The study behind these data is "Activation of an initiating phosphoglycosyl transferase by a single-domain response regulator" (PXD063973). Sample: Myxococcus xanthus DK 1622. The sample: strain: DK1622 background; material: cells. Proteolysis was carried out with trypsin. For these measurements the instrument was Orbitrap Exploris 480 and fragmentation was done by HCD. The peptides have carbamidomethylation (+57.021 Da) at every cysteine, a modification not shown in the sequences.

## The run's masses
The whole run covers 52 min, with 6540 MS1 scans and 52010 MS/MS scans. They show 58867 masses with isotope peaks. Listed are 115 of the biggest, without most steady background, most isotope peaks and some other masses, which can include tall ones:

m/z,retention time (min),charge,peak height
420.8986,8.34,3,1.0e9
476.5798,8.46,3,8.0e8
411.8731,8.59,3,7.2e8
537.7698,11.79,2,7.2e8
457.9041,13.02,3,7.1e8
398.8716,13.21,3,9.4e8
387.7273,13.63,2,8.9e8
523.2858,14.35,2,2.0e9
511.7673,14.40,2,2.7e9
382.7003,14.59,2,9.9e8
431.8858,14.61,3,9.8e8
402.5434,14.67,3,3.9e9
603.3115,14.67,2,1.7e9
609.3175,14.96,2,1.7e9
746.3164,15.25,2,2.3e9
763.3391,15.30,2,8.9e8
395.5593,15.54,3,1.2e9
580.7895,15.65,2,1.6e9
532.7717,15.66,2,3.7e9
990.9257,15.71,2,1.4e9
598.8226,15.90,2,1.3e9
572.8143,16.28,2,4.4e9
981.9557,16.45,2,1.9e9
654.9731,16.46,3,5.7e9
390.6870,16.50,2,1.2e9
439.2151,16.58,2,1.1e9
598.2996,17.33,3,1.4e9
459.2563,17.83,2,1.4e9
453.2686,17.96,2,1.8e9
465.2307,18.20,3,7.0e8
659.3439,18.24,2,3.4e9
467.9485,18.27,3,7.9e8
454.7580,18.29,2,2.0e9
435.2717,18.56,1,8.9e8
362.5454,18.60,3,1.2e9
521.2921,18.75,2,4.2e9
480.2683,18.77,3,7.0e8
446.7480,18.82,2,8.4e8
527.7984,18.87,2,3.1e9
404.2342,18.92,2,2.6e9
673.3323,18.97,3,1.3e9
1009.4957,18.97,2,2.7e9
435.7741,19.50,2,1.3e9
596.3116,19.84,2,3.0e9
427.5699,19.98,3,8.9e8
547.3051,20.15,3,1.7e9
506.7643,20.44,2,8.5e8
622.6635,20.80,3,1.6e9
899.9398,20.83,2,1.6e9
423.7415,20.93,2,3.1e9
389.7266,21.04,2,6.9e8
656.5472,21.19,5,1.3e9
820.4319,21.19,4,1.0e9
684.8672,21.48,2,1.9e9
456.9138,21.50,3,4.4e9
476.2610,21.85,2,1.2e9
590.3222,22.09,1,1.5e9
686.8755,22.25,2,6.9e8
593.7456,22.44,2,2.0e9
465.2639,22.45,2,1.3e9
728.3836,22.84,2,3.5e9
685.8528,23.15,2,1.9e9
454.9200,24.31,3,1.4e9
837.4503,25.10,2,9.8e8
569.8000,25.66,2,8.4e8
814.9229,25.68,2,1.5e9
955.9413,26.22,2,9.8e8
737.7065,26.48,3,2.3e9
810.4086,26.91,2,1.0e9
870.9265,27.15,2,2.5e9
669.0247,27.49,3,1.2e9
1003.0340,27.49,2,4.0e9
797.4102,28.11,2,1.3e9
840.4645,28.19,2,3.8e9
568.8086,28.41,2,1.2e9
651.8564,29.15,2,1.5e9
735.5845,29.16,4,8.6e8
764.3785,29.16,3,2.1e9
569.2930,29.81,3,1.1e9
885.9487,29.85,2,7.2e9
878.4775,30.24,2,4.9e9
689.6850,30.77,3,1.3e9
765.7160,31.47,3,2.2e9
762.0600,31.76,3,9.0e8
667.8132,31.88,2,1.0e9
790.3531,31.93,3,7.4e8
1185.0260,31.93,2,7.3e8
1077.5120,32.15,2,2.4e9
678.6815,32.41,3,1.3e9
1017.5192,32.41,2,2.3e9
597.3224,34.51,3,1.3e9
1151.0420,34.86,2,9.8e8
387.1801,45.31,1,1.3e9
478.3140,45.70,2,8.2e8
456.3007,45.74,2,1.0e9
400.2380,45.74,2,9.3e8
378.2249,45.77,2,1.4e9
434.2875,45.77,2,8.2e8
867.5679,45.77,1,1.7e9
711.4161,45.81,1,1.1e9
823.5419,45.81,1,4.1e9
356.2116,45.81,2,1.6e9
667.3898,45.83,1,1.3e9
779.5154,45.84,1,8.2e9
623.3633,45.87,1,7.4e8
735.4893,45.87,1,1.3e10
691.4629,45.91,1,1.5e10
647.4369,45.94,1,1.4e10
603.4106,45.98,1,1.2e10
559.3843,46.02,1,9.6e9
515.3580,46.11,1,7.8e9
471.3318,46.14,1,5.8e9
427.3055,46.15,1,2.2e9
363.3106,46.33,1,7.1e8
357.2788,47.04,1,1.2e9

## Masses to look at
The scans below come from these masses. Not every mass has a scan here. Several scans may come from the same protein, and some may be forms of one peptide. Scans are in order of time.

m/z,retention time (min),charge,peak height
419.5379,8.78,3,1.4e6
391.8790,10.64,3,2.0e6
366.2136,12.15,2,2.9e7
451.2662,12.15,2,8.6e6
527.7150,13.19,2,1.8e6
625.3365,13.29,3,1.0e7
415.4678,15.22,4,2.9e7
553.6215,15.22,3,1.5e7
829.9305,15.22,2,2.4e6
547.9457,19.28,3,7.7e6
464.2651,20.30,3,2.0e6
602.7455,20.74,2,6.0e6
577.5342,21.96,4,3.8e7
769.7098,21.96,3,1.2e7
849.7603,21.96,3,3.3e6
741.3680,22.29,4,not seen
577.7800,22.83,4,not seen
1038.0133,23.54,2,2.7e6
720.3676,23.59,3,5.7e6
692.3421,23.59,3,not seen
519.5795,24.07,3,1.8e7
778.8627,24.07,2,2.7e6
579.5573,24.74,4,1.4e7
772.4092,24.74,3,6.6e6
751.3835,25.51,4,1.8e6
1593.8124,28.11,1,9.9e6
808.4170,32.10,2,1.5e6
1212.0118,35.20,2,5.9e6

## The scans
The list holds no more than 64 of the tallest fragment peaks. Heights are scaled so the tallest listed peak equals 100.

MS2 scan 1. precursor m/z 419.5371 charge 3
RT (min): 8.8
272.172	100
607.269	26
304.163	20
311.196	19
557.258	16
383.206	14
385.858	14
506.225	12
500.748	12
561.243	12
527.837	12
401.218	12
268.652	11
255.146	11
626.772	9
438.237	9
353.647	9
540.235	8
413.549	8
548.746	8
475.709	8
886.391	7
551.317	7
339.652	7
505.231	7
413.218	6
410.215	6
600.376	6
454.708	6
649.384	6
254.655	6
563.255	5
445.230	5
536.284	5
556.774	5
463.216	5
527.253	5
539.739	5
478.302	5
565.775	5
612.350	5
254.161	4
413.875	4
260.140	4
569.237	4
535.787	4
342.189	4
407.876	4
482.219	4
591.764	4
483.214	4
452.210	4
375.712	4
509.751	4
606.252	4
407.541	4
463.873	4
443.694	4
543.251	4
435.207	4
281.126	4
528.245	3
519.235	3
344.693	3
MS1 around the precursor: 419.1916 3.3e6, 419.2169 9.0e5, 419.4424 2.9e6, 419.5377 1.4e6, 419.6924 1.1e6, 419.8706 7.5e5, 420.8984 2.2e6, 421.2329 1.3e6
Peaks accounted for: {"y(4)": 438.237, "y(5)": 551.317, "y(6)++": 344.693, "y(9)++": 445.230, "y(10)++": 509.751, "y(11)+++": 385.858, "b(6)": 569.237, "b(7)++": 353.647, "b(10)++": 482.219, "y(10)-H2O++": 500.748}
Peptide candidates:
#1 THEGGSHLSGFK (prob. 0.55)
Protein: DNA gyrase subunit B (gyrB, Q1DFM8), if the peptide is right

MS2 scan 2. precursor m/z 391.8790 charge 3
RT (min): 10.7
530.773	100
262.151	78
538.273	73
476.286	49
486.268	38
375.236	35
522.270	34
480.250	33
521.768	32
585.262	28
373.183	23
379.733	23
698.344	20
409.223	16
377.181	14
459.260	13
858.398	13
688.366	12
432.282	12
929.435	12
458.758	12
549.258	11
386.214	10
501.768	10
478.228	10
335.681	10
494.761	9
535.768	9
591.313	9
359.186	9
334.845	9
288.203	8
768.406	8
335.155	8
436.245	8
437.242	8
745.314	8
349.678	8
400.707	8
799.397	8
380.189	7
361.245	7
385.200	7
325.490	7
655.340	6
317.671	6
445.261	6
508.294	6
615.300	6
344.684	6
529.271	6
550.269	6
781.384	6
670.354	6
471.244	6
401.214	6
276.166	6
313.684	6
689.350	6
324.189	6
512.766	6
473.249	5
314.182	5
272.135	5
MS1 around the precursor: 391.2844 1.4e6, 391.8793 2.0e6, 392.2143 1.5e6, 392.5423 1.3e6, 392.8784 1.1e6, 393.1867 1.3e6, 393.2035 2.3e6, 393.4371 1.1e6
Peaks accounted for: {"y(2)": 262.151, "y(3)": 375.236, "y(4)": 476.286, "y(5)": 591.313, "y(6)": 688.366, "y(6)++": 344.684, "y(8)++": 480.250, "y(9)++": 530.773, "b(4)": 486.268, "b(6)": 698.344, "b(6)++": 349.678, "b(7)": 799.397, "y(4)-NH3": 459.260, "y(6)-H2O": 670.354, "y(6)-H2O++": 335.681, "y(8)-H2O++": 471.244, "y(9)-H2O++": 521.768, "b(7)-H2O": 781.384, "internal-RD": 272.135, "internal-TRD": 373.183, "y(9)-H2O++ iso1": 522.270}
Peptide candidates:
#1 LTRDPDTLSR (prob. 0.99)
Protein: Leucine rich repeat variant (MXAN_5812, Q1D074)

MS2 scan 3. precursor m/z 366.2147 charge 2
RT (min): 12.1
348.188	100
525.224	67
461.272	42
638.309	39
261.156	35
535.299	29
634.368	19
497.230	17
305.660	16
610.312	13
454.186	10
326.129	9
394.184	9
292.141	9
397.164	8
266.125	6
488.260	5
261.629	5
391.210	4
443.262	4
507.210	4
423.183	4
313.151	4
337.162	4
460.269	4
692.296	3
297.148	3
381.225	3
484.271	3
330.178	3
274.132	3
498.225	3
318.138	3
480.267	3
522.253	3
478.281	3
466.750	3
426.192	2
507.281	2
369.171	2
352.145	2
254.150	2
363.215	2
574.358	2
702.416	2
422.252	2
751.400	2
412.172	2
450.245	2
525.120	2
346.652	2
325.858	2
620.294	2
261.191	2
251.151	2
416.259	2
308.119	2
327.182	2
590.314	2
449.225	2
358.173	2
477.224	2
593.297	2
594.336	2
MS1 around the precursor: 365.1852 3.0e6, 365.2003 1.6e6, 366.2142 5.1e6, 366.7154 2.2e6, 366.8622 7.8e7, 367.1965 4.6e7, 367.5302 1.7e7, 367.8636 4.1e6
Peaks accounted for: {"y(3)": 381.225, "y(4)": 478.281, "y(5)": 535.299, "y(6)": 634.368, "b(3)": 254.150, "b(5)": 488.260, "y(3)-H2O": 363.215, "y(4)-H2O": 460.269}
Peptide candidates:
#1 PVGPHPK (prob. 0.80)
Protein: DNA gyrase subunit B (gyrB, Q1DFM8), if the peptide is right

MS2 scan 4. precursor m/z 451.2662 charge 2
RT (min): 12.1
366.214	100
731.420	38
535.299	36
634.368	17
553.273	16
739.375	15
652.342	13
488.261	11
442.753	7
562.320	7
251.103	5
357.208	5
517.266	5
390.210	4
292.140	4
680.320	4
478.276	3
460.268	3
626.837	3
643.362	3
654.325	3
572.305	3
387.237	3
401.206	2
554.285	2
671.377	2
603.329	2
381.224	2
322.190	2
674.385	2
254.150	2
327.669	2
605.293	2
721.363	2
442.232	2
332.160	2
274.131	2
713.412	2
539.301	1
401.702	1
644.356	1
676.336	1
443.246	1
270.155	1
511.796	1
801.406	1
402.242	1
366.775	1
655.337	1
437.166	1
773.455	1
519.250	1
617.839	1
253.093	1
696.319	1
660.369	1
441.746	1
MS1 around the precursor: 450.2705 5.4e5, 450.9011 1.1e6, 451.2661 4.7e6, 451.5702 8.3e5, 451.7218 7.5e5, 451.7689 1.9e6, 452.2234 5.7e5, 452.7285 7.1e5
Peaks accounted for: {"y(3)": 381.224, "y(4)": 478.276, "y(5)": 535.299, "y(6)": 634.368, "y(7)": 731.420, "y(7)++": 366.214, "y(4)-H2O": 460.268, "p-NH3++": 442.753, "internal-PVG": 254.150, "internal-GPH": 292.140, "internal-PVGPH": 488.261}
Peptide candidates:
#1 GIPVGPHPK (prob. 0.99)
Protein: DNA gyrase subunit B (gyrB, Q1DFM8)
Looks chimeric with: YSVYSQR (2+), giving b(2) 251.103, y(3) 390.210, y(4) 553.273, y(5) 652.342, y(6) 739.375

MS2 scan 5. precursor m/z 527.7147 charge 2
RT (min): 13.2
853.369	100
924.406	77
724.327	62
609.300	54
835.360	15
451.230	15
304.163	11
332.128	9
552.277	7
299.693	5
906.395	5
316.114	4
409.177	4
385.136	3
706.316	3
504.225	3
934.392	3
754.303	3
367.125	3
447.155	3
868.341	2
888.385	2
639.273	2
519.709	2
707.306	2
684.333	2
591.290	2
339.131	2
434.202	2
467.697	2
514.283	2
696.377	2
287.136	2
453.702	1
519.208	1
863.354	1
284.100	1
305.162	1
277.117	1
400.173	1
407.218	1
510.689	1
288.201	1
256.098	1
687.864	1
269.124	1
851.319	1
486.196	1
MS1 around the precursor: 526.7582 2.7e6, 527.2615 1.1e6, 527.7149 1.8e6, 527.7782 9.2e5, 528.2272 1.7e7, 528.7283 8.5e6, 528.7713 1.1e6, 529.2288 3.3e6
Peaks accounted for: {"y(2)": 304.163, "y(5)": 639.273, "y(6)": 754.303, "y(7)": 868.341, "y(2)-NH3": 287.136, "y(7)-NH3": 851.319, "b(2)-NH3": 284.100, "p-NH3++": 519.208}
Peptide candidates:
#1 WNDGYDER (prob. 0.80)
Protein: DNA gyrase subunit B (gyrB, Q1DFM8), if the peptide is right

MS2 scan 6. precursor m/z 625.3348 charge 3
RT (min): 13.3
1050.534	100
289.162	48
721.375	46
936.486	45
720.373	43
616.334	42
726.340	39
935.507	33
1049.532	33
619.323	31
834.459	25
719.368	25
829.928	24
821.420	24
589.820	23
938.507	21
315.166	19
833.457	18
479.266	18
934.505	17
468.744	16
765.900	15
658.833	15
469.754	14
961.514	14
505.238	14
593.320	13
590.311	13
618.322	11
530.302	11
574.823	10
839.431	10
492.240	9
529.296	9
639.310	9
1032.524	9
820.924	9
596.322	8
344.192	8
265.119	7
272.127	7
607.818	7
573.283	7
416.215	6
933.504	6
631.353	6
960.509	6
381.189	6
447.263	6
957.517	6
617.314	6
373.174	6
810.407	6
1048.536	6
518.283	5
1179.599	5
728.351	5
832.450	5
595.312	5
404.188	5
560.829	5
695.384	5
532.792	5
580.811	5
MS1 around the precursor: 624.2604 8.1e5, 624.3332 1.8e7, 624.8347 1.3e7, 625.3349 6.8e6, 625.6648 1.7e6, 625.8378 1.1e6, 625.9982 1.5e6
Peaks accounted for: {"y(4)": 492.240, "y(5)": 639.310, "y(6)": 726.340, "y(7)": 839.431, "y(8)": 936.486, "y(8)++": 468.744, "y(9)++": 532.792, "y(10)": 1179.599, "y(10)++": 590.311, "y(11)++": 658.833, "y(13)++": 765.900, "y(14)++": 829.928, "y(15)+++": 596.322, "b(3)": 344.192, "b(6)": 695.384, "b(7)": 810.407, "b(8)": 938.507, "b(8)++": 469.754, "b(9)++": 518.283, "b(10)++": 574.823, "y(7)-H2O": 821.420, "y(14)-H2O++": 820.924, "p-H2O+++": 619.323, "internal-HDK": 381.189}
Peptide candidates:
#1 SKQTLHDKPISFSTER (prob. 0.90)
Protein: DNA gyrase subunit B (gyrB, Q1DFM8)
Looks chimeric with: AKDTLTITDNR (2+), giving y(2) 289.162, b(3) 315.166, y(3) 404.188, b(4) 416.215, y(4) 505.238, b(5) 529.296, y(5) 618.322, y(6) 719.368, y(7) 832.450, y(8) 933.504

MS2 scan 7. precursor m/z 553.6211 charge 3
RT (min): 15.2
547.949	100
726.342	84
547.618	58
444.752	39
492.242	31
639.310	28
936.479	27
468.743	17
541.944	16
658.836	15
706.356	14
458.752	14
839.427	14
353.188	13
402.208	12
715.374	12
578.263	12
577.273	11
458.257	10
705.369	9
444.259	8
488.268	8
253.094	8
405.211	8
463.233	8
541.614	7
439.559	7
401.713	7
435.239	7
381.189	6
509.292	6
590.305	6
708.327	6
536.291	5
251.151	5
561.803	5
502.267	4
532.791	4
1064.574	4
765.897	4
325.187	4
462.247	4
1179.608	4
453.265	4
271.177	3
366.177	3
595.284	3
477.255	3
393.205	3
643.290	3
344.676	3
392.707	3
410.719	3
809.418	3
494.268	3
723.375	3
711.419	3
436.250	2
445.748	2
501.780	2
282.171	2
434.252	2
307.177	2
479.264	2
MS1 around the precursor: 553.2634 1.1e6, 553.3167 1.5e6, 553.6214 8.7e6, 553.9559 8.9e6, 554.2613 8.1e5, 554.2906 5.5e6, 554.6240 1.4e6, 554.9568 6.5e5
Compared with scan 6, the neutral mass is about 215.14 Da lighter. Shared peaks include scan 6's y(7), y(8), y(8)++, y(9)++, y(10), y(10)++, y(11)++ and y(13)++. Moved by the same mass, divided by the ion's charge: that scan's b(8) to 723.375 (b(6) here), b(9)++ to 410.719 (b(7)++ here).
Peaks accounted for: {"y(3)": 405.211, "y(4)": 492.242, "y(5)": 639.310, "y(6)": 726.342, "y(7)": 839.427, "y(8)": 936.479, "y(8)++": 468.743, "y(9)": 1064.574, "y(9)++": 532.791, "y(10)": 1179.608, "y(10)++": 590.305, "y(11)++": 658.836, "y(11)+++": 439.559, "y(12)++": 715.374, "y(12)+++": 477.255, "y(13)++": 765.897, "b(5)": 595.284, "b(6)": 723.375, "b(7)++": 410.719, "y(6)-H2O": 708.327, "b(3)-H2O": 325.187, "b(4)-H2O": 462.247, "b(4)-NH3": 463.233, "b(5)-H2O": 577.273, "b(5)-NH3": 578.263, "b(6)-H2O": 705.369, "b(6)-NH3": 706.356, "b(6)-H2O++": 353.188, "b(7)-H2O++": 401.713, "b(7)-NH3++": 402.208, "b(8)-H2O++": 458.257, "b(8)-NH3++": 458.752, "b(9)-NH3++": 502.267, "p-H2O+++": 547.618, "p-NH3+++": 547.949, "internal-LH": 251.151, "internal-HD": 253.094, "internal-LHD": 366.177, "internal-HDK": 381.189}
Peptide candidates:
#1 QTLHDKPISFSTER (prob. 0.99)
Protein: DNA gyrase subunit B (gyrB, Q1DFM8)

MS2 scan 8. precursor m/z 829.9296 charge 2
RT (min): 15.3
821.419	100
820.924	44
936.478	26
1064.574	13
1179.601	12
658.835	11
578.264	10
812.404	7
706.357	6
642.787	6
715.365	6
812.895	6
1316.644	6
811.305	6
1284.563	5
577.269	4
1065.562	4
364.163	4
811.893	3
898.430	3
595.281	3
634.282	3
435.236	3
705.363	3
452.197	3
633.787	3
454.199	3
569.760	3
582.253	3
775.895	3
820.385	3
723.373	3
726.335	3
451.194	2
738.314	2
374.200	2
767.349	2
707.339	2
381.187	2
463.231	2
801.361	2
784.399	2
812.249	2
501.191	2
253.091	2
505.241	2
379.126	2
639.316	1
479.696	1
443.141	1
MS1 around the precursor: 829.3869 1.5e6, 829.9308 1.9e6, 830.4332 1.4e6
Same neutral mass as scan 7, at another charge and at about the same time. Recurring here: that scan's b(6), y(5), y(6), y(8), y(9), y(10), y(11)++ and y(12)++.
Peaks accounted for: {"y(5)": 639.316, "y(6)": 726.335, "y(8)": 936.478, "y(9)": 1064.574, "y(10)": 1179.601, "y(11)": 1316.644, "y(11)++": 658.835, "y(12)++": 715.365, "b(5)": 595.281, "b(6)": 723.373, "b(4)-NH3": 463.231, "b(5)-H2O": 577.269, "b(5)-NH3": 578.264, "b(6)-H2O": 705.363, "b(6)-NH3": 706.357, "p-H2O++": 820.924, "p-NH3++": 821.419, "internal-HD": 253.091, "internal-HDK": 381.187}
Peptide candidates:
#1 QTLHDKPISFSTER (prob. 0.99)
Protein: DNA gyrase subunit B (gyrB, Q1DFM8)

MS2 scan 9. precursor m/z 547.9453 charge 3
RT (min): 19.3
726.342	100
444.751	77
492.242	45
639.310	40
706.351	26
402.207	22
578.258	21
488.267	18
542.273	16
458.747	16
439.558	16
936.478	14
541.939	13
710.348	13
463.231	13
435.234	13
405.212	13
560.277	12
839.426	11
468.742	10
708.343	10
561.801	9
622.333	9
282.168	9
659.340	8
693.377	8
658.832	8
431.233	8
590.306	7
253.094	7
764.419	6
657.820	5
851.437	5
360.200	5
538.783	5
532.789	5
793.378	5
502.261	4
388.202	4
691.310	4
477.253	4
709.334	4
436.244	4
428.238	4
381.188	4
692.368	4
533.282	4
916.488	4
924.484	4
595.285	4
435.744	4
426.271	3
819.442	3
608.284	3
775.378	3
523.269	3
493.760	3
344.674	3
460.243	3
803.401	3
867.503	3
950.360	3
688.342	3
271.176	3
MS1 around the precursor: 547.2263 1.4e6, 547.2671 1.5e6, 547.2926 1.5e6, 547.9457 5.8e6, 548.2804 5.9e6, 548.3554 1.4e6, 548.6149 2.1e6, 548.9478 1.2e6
Against scan 7, the neutral mass is about 17.03 Da lighter. Recurring here: that scan's y(7), y(8), y(8)++, y(9)++, y(10)++, y(11)++, y(11)+++ and y(12)+++. Shifted by that mass, divided by the ion's charge: scan 7's b(5) to 578.258, b(6) to 706.351, b(7)++ to 402.207.
Peaks accounted for: {"y(3)": 405.212, "y(4)": 492.242, "y(5)": 639.310, "y(6)": 726.342, "y(7)": 839.426, "y(8)": 936.478, "y(8)++": 468.742, "y(9)++": 532.789, "y(10)++": 590.306, "y(11)++": 658.832, "y(11)+++": 439.558, "y(12)+++": 477.253, "b(4)": 463.231, "b(5)": 578.258, "b(6)": 706.351, "b(7)": 803.401, "b(7)++": 402.207, "b(8)": 916.488, "b(8)++": 458.747, "b(9)++": 502.261, "b(6)-H2O": 688.342, "b(6)-H2O++": 344.674, "a(4)": 435.234, "p-H2O+++": 541.939, "p-NH3+++": 542.273, "internal-HD": 253.094, "internal-HDK": 381.188, "internal-KPIS": 426.271}
Peptide candidates:
#1 (-17.03)-QTLHDKPISFSTER (prob. 0.99)
Protein: DNA gyrase subunit B (gyrB, Q1DFM8)

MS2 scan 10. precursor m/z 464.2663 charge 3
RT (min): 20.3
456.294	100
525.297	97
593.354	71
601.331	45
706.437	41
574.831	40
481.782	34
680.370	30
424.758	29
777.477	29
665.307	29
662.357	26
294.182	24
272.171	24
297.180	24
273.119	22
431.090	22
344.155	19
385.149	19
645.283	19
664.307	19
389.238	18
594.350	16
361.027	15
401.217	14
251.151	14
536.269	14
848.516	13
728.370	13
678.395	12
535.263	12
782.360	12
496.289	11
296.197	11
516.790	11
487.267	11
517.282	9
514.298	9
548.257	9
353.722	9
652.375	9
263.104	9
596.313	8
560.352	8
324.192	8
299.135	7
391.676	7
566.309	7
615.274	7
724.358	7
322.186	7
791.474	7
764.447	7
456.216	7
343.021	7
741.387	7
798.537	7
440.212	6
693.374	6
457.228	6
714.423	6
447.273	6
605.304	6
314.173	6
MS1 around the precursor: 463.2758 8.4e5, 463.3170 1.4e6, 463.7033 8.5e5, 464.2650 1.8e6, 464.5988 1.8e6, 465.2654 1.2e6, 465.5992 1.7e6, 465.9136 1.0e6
Peaks accounted for: {"y(4)": 456.294, "y(5)": 593.354, "y(5)++": 297.180, "y(6)": 706.437, "y(6)++": 353.722, "y(7)": 777.477, "y(7)++": 389.238, "y(8)": 848.516, "y(8)++": 424.758, "y(9)++": 481.782, "y(10)++": 525.297, "y(11)++": 574.831, "b(3)-H2O": 324.192, "internal-LH": 251.151, "internal-SNA": 273.119, "internal-ALH": 322.186, "internal-SNAA": 344.155}
Peptide candidates:
#1 ELVSNAALHPALR (prob. 0.99)
Protein: Leucine rich repeat variant (MXAN_5812, Q1D074)

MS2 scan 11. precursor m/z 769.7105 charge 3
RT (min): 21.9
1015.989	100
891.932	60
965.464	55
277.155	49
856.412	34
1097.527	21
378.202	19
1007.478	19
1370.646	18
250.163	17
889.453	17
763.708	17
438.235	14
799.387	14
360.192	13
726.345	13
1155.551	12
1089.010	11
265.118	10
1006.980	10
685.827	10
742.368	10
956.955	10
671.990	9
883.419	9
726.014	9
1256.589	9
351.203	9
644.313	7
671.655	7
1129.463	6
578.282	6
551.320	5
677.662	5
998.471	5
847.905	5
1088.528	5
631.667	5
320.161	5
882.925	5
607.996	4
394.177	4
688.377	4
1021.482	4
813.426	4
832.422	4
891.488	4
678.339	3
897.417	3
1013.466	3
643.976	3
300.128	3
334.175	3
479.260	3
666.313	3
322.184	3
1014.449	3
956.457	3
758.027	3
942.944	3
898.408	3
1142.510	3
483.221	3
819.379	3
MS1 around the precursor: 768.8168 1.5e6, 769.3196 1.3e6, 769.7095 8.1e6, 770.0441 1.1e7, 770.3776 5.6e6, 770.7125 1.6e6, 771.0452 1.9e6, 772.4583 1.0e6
Peaks accounted for: {"y(3)": 351.203, "y(4)": 438.235, "y(5)": 551.320, "y(6)": 688.377, "y(9)": 889.453, "y(11)": 1155.551, "y(11)++": 578.282, "y(13)": 1370.646, "y(13)++": 685.827, "y(14)++": 742.368, "y(15)++": 799.387, "y(16)++": 856.412, "y(17)++": 891.932, "y(18)++": 965.464, "y(18)+++": 643.976, "y(19)++": 1015.989, "y(19)+++": 677.662, "y(20)++": 1097.527, "b(2)": 277.155, "b(3)": 378.202, "b(19)++": 1007.478, "y(3)-NH3": 334.175, "y(16)-NH3++": 847.905, "y(17)-H2O++": 882.925, "y(17)-NH3++": 883.419, "y(18)-H2O++": 956.457, "y(18)-NH3++": 956.955, "y(19)-H2O++": 1006.980, "y(20)-NH3++": 1089.010, "b(3)-H2O": 360.192, "b(19)-H2O++": 998.471, "p-H2O+++": 763.708, "internal-YT": 265.118, "internal-ANN": 300.128, "internal-TFA": 320.161, "internal-YTFA": 483.221, "y(18)+++ iso1": 644.313}
Peptide candidates:
#1 IYTFANNINTHEGGSHLSGFK (prob. 0.99)
Protein: DNA gyrase subunit B (gyrB, Q1DFM8)

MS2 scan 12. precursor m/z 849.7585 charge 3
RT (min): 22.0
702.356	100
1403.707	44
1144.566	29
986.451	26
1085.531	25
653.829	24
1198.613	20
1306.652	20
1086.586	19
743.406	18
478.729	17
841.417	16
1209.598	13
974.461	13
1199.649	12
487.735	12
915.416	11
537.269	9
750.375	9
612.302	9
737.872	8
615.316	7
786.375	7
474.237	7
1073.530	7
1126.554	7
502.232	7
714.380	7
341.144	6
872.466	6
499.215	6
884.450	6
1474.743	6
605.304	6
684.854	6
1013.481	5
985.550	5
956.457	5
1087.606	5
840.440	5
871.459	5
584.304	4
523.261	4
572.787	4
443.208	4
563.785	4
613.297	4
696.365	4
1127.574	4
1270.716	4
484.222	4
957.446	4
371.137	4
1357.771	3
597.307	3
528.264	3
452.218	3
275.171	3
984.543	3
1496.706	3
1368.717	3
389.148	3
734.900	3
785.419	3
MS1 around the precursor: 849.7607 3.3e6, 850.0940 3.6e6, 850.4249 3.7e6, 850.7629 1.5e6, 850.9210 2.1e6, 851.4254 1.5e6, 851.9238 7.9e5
Peaks accounted for: {"y(9)": 1013.481, "y(11)": 1209.598, "y(11)++": 605.304, "y(12)": 1306.652, "y(12)++": 653.829, "y(13)": 1403.707, "y(13)++": 702.356, "y(14)": 1474.743, "y(14)++": 737.872, "b(9)++": 452.218, "b(10)": 974.461, "b(10)++": 487.735, "b(11)": 1073.530, "b(11)++": 537.269, "b(12)": 1144.566, "b(12)++": 572.787, "b(9)-H2O++": 443.208, "b(10)-H2O": 956.457, "b(10)-H2O++": 478.729, "b(11)-H2O++": 528.264, "b(12)-H2O": 1126.554, "b(12)-H2O++": 563.785, "b(13)-H2O++": 612.302}
Peptide candidates:
#1 MEKTPATGSAVAPPPVEYGTDSITK (prob. 0.90)
Protein: DNA gyrase subunit B (gyrB, Q1DFM8)

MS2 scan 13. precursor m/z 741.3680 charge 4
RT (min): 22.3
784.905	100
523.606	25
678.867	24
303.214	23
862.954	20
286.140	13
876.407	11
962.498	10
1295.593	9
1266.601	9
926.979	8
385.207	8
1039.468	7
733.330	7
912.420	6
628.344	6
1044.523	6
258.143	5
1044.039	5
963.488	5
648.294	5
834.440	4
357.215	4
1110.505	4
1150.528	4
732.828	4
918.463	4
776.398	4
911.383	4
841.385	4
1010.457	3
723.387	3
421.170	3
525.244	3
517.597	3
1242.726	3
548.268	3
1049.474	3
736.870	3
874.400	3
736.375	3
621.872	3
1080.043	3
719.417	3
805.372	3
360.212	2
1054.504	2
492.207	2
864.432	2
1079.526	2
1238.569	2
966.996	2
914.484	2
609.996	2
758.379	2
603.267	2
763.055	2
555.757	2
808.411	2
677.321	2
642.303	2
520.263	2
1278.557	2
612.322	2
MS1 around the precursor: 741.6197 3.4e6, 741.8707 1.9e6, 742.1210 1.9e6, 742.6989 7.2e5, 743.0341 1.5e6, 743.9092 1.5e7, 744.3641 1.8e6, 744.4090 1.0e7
Peaks accounted for: {"y(2)": 303.214, "y(11)++": 628.344, "y(12)++": 678.867, "y(13)++": 736.375, "y(14)++": 784.905, "y(14)+++": 523.606, "y(15)++": 834.440, "y(16)++": 862.954, "y(17)++": 926.979, "y(18)++": 962.498, "y(19)++": 1044.039, "b(3)": 286.140, "b(4)": 385.207, "b(5)": 548.268, "b(6)": 677.321, "b(7)": 805.372, "b(8)": 876.407, "b(9)": 1039.468, "b(10)": 1110.505, "b(11)": 1238.569, "b(12)": 1295.593, "y(14)-NH3++": 776.398, "y(17)-NH3++": 918.463, "b(12)-NH3": 1278.557, "a(3)": 258.143, "a(4)": 357.215, "p-H2O++++": 736.870, "internal-YEQ": 421.170, "internal-YEQA": 492.207}
Peptide candidates:
#1 N(+0.98)GIVYEQAYAQGVPDTPPREVGTTDKR (prob. 0.98)
Protein: DNA gyrase subunit B (gyrB, Q1DFM8)

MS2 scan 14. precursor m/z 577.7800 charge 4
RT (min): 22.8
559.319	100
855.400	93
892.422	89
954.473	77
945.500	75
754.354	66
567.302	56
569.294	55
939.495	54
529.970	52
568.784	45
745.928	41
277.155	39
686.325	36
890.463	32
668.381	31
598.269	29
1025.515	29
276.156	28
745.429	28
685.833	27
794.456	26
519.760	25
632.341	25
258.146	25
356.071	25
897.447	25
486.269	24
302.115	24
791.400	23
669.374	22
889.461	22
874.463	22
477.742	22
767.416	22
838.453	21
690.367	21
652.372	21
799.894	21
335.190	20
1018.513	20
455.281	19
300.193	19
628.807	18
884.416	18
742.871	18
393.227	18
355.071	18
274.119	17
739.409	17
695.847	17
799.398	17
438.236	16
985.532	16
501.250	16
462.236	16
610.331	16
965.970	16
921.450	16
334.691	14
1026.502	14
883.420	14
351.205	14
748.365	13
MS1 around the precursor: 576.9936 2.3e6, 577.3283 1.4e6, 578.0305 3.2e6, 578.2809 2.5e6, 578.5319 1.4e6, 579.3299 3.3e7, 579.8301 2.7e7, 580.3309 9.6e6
Compared with scan 11, the neutral mass is about 0.98 Da heavier. The peaks in common include scan 11's b(2), y(3), y(4) and y(9). Moved by the same mass, divided by the ion's charge: scan 11's y(13)++ to 686.325, y(14)++ to 742.871, y(15)++ to 799.894, y(17)++ to 892.422, y(18)++ to 965.970.
Peaks accounted for: {"y(3)": 351.205, "y(4)": 438.236, "y(9)": 889.461, "y(10)": 1018.513, "y(12)++": 628.807, "y(13)++": 686.325, "y(14)++": 742.871, "y(15)++": 799.894, "y(17)++": 892.422, "y(18)++": 965.970, "b(2)": 277.155, "y(10)-NH3++": 501.250, "y(17)-H2O++": 883.420}
Peptide candidates:
#1 IYTFANNIN(+0.98)THEGGSHLSGFK (prob. 0.70)
#2 IYTFAN(+0.98)NINTHEGGSHLSGFK (prob. 0.20)
#3 IYTFANN(+0.98)INTHEGGSHLSGFK (prob. 0.05)
Protein: DNA gyrase subunit B (gyrB, Q1DFM8)

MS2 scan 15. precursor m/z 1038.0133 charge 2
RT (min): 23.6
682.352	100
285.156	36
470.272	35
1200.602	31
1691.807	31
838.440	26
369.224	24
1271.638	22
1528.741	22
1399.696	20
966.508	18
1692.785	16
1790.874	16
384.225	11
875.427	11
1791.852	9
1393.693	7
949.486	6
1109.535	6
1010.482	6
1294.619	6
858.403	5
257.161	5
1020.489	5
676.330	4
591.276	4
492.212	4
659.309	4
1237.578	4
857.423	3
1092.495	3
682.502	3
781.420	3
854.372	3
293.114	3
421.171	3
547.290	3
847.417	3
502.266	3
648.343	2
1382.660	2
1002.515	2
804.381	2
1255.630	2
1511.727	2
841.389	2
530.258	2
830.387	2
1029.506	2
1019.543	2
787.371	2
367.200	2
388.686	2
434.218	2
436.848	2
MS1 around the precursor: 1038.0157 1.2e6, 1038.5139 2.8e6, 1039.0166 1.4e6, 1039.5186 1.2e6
Peaks accounted for: {"y(3)": 369.224, "y(4)": 470.272, "y(6)": 682.352, "y(7)": 781.420, "y(8)": 838.440, "y(9)": 966.508, "y(11)": 1200.602, "y(12)": 1271.638, "y(13)": 1399.696, "y(14)": 1528.741, "y(15)": 1691.807, "y(16)": 1790.874, "b(3)": 285.156, "b(4)": 384.225, "b(5)": 547.290, "b(6)": 676.330, "b(8)": 875.427, "b(10)": 1109.535, "b(11)": 1237.578, "b(12)": 1294.619, "y(13)-NH3": 1382.660, "y(14)-NH3": 1511.727, "b(4)-NH3": 367.200, "b(5)-NH3": 530.258, "b(6)-NH3": 659.309, "b(8)-H2O": 857.423, "b(8)-NH3": 858.403, "b(10)-NH3": 1092.495, "a(3)": 257.161, "p-NH3++": 1029.506, "internal-YE": 293.114, "internal-YEQ": 421.171, "internal-YEQA": 492.212}
Peptide candidates:
#1 NGIVYEQAYAQGVPDTPPR (prob. 0.99)
Protein: DNA gyrase subunit B (gyrB, Q1DFM8)

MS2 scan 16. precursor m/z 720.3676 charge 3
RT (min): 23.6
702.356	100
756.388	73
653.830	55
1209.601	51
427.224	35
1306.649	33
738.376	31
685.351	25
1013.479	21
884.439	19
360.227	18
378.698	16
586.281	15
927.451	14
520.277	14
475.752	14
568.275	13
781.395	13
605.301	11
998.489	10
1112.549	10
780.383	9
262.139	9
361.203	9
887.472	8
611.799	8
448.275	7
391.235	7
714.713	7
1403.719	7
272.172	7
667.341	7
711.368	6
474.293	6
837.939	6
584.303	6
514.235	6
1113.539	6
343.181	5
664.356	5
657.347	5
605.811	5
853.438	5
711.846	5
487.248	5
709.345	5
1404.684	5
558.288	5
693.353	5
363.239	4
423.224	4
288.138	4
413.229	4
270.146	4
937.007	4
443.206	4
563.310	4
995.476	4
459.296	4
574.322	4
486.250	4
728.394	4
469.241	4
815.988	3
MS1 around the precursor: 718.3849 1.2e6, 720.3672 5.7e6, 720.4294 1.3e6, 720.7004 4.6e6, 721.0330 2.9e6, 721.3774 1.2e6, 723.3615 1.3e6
Against scan 12, the neutral mass is about 388.17 Da lighter. The peaks in common include scan 12's y(9), y(11), y(11)++, y(12), y(12)++, y(13) and y(13)++. Shifted by that mass: that scan's b(10) to 586.281 (b(7) here), b(11) to 685.351 (b(8) here), b(12) to 756.388 (b(9) here).
Peaks accounted for: {"y(4)": 448.275, "y(5)": 563.310, "y(6)": 664.356, "y(8)": 884.439, "y(9)": 1013.479, "y(10)": 1112.549, "y(11)": 1209.601, "y(11)++": 605.301, "y(12)": 1306.649, "y(12)++": 653.830, "y(13)": 1403.719, "y(13)++": 702.356, "b(3)": 270.146, "b(7)": 586.281, "b(8)": 685.351, "b(9)": 756.388, "b(10)": 853.438, "y(9)-H2O": 995.476, "y(13)-H2O++": 693.353, "b(7)-H2O": 568.275, "b(8)-H2O": 667.341, "b(9)-H2O": 738.376, "a(7)": 558.288, "a(9)": 728.394, "internal-PPPV": 391.235, "internal-PPVE": 423.224, "internal-PPPVE": 520.277}
Peptide candidates:
#1 TPATGSAVAPPPVEYGTDSITK (prob. 0.95)
Protein: DNA gyrase subunit B (gyrB, Q1DFM8)

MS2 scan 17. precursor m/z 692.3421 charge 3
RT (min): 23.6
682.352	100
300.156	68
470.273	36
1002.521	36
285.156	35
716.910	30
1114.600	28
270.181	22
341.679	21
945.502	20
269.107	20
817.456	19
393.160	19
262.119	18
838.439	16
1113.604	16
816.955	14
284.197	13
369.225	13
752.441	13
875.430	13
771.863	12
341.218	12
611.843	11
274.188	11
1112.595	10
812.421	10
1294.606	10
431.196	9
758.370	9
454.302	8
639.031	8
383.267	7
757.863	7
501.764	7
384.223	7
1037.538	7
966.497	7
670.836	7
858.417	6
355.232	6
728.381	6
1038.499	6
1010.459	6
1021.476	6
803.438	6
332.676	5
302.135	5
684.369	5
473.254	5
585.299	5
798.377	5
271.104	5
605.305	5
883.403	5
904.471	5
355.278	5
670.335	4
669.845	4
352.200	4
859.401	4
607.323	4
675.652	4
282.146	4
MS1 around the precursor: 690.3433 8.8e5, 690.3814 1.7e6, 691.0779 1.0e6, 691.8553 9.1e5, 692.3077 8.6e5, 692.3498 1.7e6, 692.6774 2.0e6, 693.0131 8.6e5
Same neutral mass as scan 15, in a different charge state and at about the same time. Shared peaks include that scan's b(4), b(8), b(12), y(3), y(4), y(6), y(8) and y(9).
Peaks accounted for: {"y(3)": 369.225, "y(4)": 470.273, "y(5)": 585.299, "y(6)": 682.352, "y(6)++": 341.679, "y(8)": 838.439, "y(9)": 966.497, "y(10)": 1037.538, "b(3)": 285.156, "b(4)": 384.223, "b(8)": 875.430, "b(9)": 1038.499, "b(12)": 1294.606, "y(3)-NH3": 352.200, "y(6)-H2O++": 332.676}
Peptide candidates:
#1 NGIVYEQAYAQGVPDTPPR (prob. 0.99)
Protein: DNA gyrase subunit B (gyrB, Q1DFM8)
Looks chimeric with: VVAIGPTTASALER (2+), giving b(3) 270.181, b(4) 383.267, y(9) 945.502, y(10) 1002.521

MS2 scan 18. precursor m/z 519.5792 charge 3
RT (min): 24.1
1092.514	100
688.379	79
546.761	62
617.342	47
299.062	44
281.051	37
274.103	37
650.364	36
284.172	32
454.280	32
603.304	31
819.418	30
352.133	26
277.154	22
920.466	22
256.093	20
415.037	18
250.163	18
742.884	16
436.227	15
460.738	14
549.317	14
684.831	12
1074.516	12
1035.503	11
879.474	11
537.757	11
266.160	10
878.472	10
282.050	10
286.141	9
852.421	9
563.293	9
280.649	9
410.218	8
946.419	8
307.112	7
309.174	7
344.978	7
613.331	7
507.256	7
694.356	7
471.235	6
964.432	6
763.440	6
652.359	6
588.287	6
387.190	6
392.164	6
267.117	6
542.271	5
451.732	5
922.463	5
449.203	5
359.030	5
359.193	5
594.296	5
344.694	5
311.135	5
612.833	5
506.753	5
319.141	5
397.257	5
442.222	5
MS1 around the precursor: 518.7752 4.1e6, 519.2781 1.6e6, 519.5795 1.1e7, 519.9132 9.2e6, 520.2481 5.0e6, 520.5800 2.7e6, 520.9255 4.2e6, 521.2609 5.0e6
Peaks accounted for: {"y(2)": 284.172, "y(3)": 397.257, "y(4)": 454.280, "y(5)": 617.342, "y(5)++": 309.174, "y(6)": 688.379, "y(6)++": 344.694, "y(7)": 819.418, "y(7)++": 410.218, "y(8)": 920.466, "y(8)++": 460.738, "y(9)": 1035.503, "y(10)": 1092.514, "y(10)++": 546.761, "y(11)++": 603.304, "y(12)++": 684.831, "b(3)": 352.133, "y(2)-H2O": 266.160, "y(8)-H2O++": 451.732, "y(10)-H2O++": 537.757, "y(11)-H2O++": 594.296, "internal-GDT-H2O": 256.093, "internal-GDT": 274.103, "internal-YI": 277.154, "internal-IGD": 286.141, "internal-IGDT": 387.190, "internal-YIGD": 449.203, "internal-YGLH": 471.235}
Peptide candidates:
#1 GMYIGDTMAYGLHK (prob. 0.99)
Protein: DNA gyrase subunit B (gyrB, Q1DFM8)

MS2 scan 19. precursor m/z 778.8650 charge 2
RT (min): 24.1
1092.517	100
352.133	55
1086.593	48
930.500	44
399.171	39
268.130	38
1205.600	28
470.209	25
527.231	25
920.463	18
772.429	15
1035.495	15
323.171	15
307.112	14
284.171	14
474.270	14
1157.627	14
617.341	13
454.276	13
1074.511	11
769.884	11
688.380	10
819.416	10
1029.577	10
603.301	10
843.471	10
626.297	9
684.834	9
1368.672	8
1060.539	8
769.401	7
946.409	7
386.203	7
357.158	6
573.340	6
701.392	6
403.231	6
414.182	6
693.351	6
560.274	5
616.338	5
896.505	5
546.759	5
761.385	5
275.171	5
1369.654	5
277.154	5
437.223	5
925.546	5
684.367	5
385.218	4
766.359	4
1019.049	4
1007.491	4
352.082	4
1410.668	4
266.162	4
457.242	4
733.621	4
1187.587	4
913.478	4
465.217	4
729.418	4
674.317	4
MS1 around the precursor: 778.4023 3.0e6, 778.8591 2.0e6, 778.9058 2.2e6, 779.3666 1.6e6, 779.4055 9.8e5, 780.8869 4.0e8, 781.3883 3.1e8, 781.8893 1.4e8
The same neutral mass as scan 18, in a different charge state and at about the same time. Shared peaks include scan 18's y(6), y(7), y(8), y(9), y(10), y(10)++, y(11)++ and y(12)++.
Peaks accounted for: {"y(2)": 284.171, "y(4)": 454.276, "y(5)": 617.341, "y(6)": 688.380, "y(7)": 819.416, "y(8)": 920.463, "y(9)": 1035.495, "y(10)": 1092.517, "y(10)++": 546.759, "y(11)": 1205.600, "y(11)++": 603.301, "y(12)": 1368.672, "y(12)++": 684.834, "b(3)": 352.133, "b(4)": 465.217, "y(2)-H2O": 266.162, "y(10)-H2O": 1074.511, "y(11)-H2O": 1187.587, "a(4)": 437.223}
Peptide candidates:
#1 GMYIGDTMAYGLHK (prob. 0.99)
Protein: DNA gyrase subunit B (gyrB, Q1DFM8)

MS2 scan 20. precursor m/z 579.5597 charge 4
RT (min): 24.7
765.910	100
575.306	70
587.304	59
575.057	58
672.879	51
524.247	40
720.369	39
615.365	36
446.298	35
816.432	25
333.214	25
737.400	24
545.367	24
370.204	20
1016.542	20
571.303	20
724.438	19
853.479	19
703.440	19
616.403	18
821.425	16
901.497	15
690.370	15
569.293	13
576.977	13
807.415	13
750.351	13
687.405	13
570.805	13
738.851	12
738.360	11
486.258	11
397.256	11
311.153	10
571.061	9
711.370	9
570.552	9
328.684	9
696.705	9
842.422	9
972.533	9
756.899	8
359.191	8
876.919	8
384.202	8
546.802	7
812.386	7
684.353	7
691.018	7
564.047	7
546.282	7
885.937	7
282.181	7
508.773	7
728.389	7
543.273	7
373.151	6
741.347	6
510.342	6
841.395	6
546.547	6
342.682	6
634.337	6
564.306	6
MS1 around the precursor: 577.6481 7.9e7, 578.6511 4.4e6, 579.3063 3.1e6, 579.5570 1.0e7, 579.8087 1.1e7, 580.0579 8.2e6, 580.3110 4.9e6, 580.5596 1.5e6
Peaks accounted for: {"y(3)": 333.214, "y(4)": 446.298, "y(5)": 545.367, "y(6)": 616.403, "y(7)": 703.440, "y(12)++": 615.365, "y(13)++": 672.879, "y(14)++": 737.400, "y(15)++": 765.910, "y(16)++": 816.432, "y(17)+++": 576.977, "b(4)": 486.258, "b(5)": 587.304, "b(6)": 684.353, "b(6)++": 342.682, "b(8)": 842.422, "b(14)++": 750.351, "b(17)++": 885.937, "y(14)-H2O++": 728.389, "y(15)-H2O++": 756.899, "b(5)-H2O": 569.293, "b(7)-H2O++": 384.202, "b(14)-H2O++": 741.347, "b(17)-H2O++": 876.919, "p-H2O++++": 575.057, "p-NH3++++": 575.306, "internal-KET": 359.191}
Peptide candidates:
#1 DLKETPTGEDAREGLSAVISVK (prob. 0.99)
Protein: DNA gyrase subunit B (gyrB, Q1DFM8)
Looks chimeric with: HELSGPVYEDVIHLK (3+), giving y(3) 397.256, y(4) 510.342, b(5) 524.247, b(7) 720.369, y(6) 724.438, y(7) 853.479, y(8) 1016.542

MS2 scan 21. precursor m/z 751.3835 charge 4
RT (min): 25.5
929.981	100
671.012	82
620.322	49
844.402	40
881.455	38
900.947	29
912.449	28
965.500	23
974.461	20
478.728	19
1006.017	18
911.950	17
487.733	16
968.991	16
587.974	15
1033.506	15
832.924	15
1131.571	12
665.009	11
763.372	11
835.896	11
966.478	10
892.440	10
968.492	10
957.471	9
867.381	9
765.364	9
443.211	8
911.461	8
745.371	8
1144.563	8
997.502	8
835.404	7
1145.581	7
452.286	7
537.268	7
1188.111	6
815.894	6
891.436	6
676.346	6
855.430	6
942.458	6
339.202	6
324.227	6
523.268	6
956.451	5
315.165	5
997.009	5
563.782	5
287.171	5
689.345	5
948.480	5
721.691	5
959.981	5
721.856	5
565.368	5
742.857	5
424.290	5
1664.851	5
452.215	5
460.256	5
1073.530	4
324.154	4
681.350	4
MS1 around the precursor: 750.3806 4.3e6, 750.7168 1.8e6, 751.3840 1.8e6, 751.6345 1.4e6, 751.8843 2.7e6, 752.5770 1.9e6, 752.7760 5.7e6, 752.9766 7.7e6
Relative to scan 12, the neutral mass is about 455.25 Da heavier. Recurring here: that scan's b(9)++, b(10), b(10)++, b(11), b(11)++ and b(12). Moved by the same mass, divided by the ion's charge: that scan's y(11) to 1664.851 (y(15) here), y(11)++ to 832.924 (y(15)++ here), y(12)++ to 881.455 (y(16)++ here), y(13)++ to 929.981 (y(17)++ here), y(14)++ to 965.500 (y(18)++ here).
Peaks accounted for: {"y(14)+++": 523.268, "y(15)": 1664.851, "y(15)++": 832.924, "y(16)++": 881.455, "y(16)+++": 587.974, "y(17)++": 929.981, "y(17)+++": 620.322, "y(18)++": 965.500, "b(9)++": 452.215, "b(10)": 974.461, "b(10)++": 487.733, "b(11)": 1073.530, "b(11)++": 537.268, "b(12)": 1144.563, "b(19)++": 942.458, "y(19)-H2O++": 1006.017, "b(9)-H2O++": 443.211, "b(10)-H2O": 956.451, "b(10)-H2O++": 478.728, "b(12)-H2O++": 563.782, "internal-GSAV": 315.165, "internal-AVAP": 339.202}
Peptide candidates:
#1 MEKTPATGSAVAPPPVEYGTDSITKLEGR (prob. 0.90)
Protein: DNA gyrase subunit B (gyrB, Q1DFM8)

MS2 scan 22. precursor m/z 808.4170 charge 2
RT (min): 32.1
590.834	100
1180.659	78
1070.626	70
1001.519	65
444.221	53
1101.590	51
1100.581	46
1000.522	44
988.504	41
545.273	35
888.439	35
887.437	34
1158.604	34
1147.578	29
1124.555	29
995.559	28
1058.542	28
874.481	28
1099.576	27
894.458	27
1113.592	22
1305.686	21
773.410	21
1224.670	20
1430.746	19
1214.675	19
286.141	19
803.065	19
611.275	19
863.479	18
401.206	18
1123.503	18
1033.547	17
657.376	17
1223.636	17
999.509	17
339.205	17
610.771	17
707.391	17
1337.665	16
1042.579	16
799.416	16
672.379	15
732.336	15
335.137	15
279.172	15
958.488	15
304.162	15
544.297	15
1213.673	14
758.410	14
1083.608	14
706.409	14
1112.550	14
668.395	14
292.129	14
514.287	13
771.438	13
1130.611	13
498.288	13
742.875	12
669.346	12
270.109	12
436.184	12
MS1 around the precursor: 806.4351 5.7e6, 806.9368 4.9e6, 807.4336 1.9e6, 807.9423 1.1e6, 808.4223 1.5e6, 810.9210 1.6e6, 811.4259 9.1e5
Peaks accounted for: {"y(2)": 279.172, "b(8)": 707.391, "b(10)": 863.479, "b(12)": 1124.555, "b(13)": 1223.636, "b(14)": 1337.665, "b(14)++": 669.346, "b(15)++": 742.875, "p-H2O++": 799.416}
Peptide candidates:
#1 VSGGLHGVGVTCVNFL (prob. 0.75)
Protein: DNA gyrase subunit B (gyrB, Q1DFM8), if the peptide is right

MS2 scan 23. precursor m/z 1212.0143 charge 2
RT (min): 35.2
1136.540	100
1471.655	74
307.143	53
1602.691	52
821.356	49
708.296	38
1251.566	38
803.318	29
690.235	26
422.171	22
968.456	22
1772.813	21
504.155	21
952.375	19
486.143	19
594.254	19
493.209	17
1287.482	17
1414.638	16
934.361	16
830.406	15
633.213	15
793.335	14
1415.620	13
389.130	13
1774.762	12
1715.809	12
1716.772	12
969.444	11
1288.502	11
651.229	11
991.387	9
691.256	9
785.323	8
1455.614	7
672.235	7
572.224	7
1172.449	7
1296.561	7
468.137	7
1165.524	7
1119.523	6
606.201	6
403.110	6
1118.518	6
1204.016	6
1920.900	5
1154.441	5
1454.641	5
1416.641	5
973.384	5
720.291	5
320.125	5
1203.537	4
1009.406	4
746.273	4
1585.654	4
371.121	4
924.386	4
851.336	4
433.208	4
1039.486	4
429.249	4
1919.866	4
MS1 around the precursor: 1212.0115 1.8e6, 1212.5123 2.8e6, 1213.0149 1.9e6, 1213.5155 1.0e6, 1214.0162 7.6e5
Peaks accounted for: nothing assigned
Peptide candidates: not identified
Several fragments fit a peptide of similar m/z: TGDDDFGLMGYDPAFLNTANCK (2+), giving y(2) 307.143, b(4) 389.130, b(5) 504.155, b(6) 651.229, b(9) 952.375, b(11) 1172.449, b(12) 1287.482

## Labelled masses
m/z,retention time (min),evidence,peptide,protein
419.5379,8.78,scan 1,THEGGSHLSGFK (uncertain),"gyrB, if the peptide is right"
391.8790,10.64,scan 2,LTRDPDTLSR,Leucine rich repeat variant (Q1D074)
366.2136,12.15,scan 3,PVGPHPK (uncertain),"gyrB, if the peptide is right"
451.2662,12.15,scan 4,GIPVGPHPK,gyrB
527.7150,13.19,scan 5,WNDGYDER (uncertain),"gyrB, if the peptide is right"
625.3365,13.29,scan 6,SKQTLHDKPISFSTER,gyrB
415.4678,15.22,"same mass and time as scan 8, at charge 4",QTLHDKPISFSTER,gyrB
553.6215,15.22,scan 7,QTLHDKPISFSTER,gyrB
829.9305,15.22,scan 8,QTLHDKPISFSTER,gyrB
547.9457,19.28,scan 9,(-17.03)-QTLHDKPISFSTER,gyrB
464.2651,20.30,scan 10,ELVSNAALHPALR,Leucine rich repeat variant (Q1D074)
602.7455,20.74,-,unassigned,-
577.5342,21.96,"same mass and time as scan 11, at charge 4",IYTFANNINTHEGGSHLSGFK,gyrB
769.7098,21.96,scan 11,IYTFANNINTHEGGSHLSGFK,gyrB
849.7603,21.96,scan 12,MEKTPATGSAVAPPPVEYGTDSITK,gyrB
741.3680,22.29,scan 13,N(+0.98)GIVYEQAYAQGVPDTPPREVGTTDKR,gyrB
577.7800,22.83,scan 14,IYTFANNIN(+0.98)THEGGSHLSGFK (site uncertain),gyrB
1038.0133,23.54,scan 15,NGIVYEQAYAQGVPDTPPR,gyrB
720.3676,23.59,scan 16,TPATGSAVAPPPVEYGTDSITK,gyrB
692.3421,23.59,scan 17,NGIVYEQAYAQGVPDTPPR,gyrB
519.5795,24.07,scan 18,GMYIGDTMAYGLHK,gyrB
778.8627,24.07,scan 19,GMYIGDTMAYGLHK,gyrB
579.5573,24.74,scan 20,DLKETPTGEDAREGLSAVISVK,gyrB
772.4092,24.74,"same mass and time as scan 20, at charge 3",DLKETPTGEDAREGLSAVISVK,gyrB
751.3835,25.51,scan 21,MEKTPATGSAVAPPPVEYGTDSITKLEGR,gyrB
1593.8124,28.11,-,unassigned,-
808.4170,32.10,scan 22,VSGGLHGVGVTCVNFL (uncertain),"gyrB, if the peptide is right"
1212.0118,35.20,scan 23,unassigned,-

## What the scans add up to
- Scans 2 and 10: 2 peptides of Leucine rich repeat variant (MXAN_5812, Q1D074). These scans cover residues 133-142 and 224-236 of its 264 residues.
- Scans 4, 6, 7, 8, 9, 11, 12, 13, 14, 15, 16, 17, 18, 19, 20 and 21: 11 peptides of DNA gyrase subunit B (gyrB, Q1DFM8). These scans cover residues 1-29, 37-50, 89-97, 150-176, 244-259, 278-298 and 317-338 of its 815 residues. Scans 1, 3, 5 and 22 may belong here too.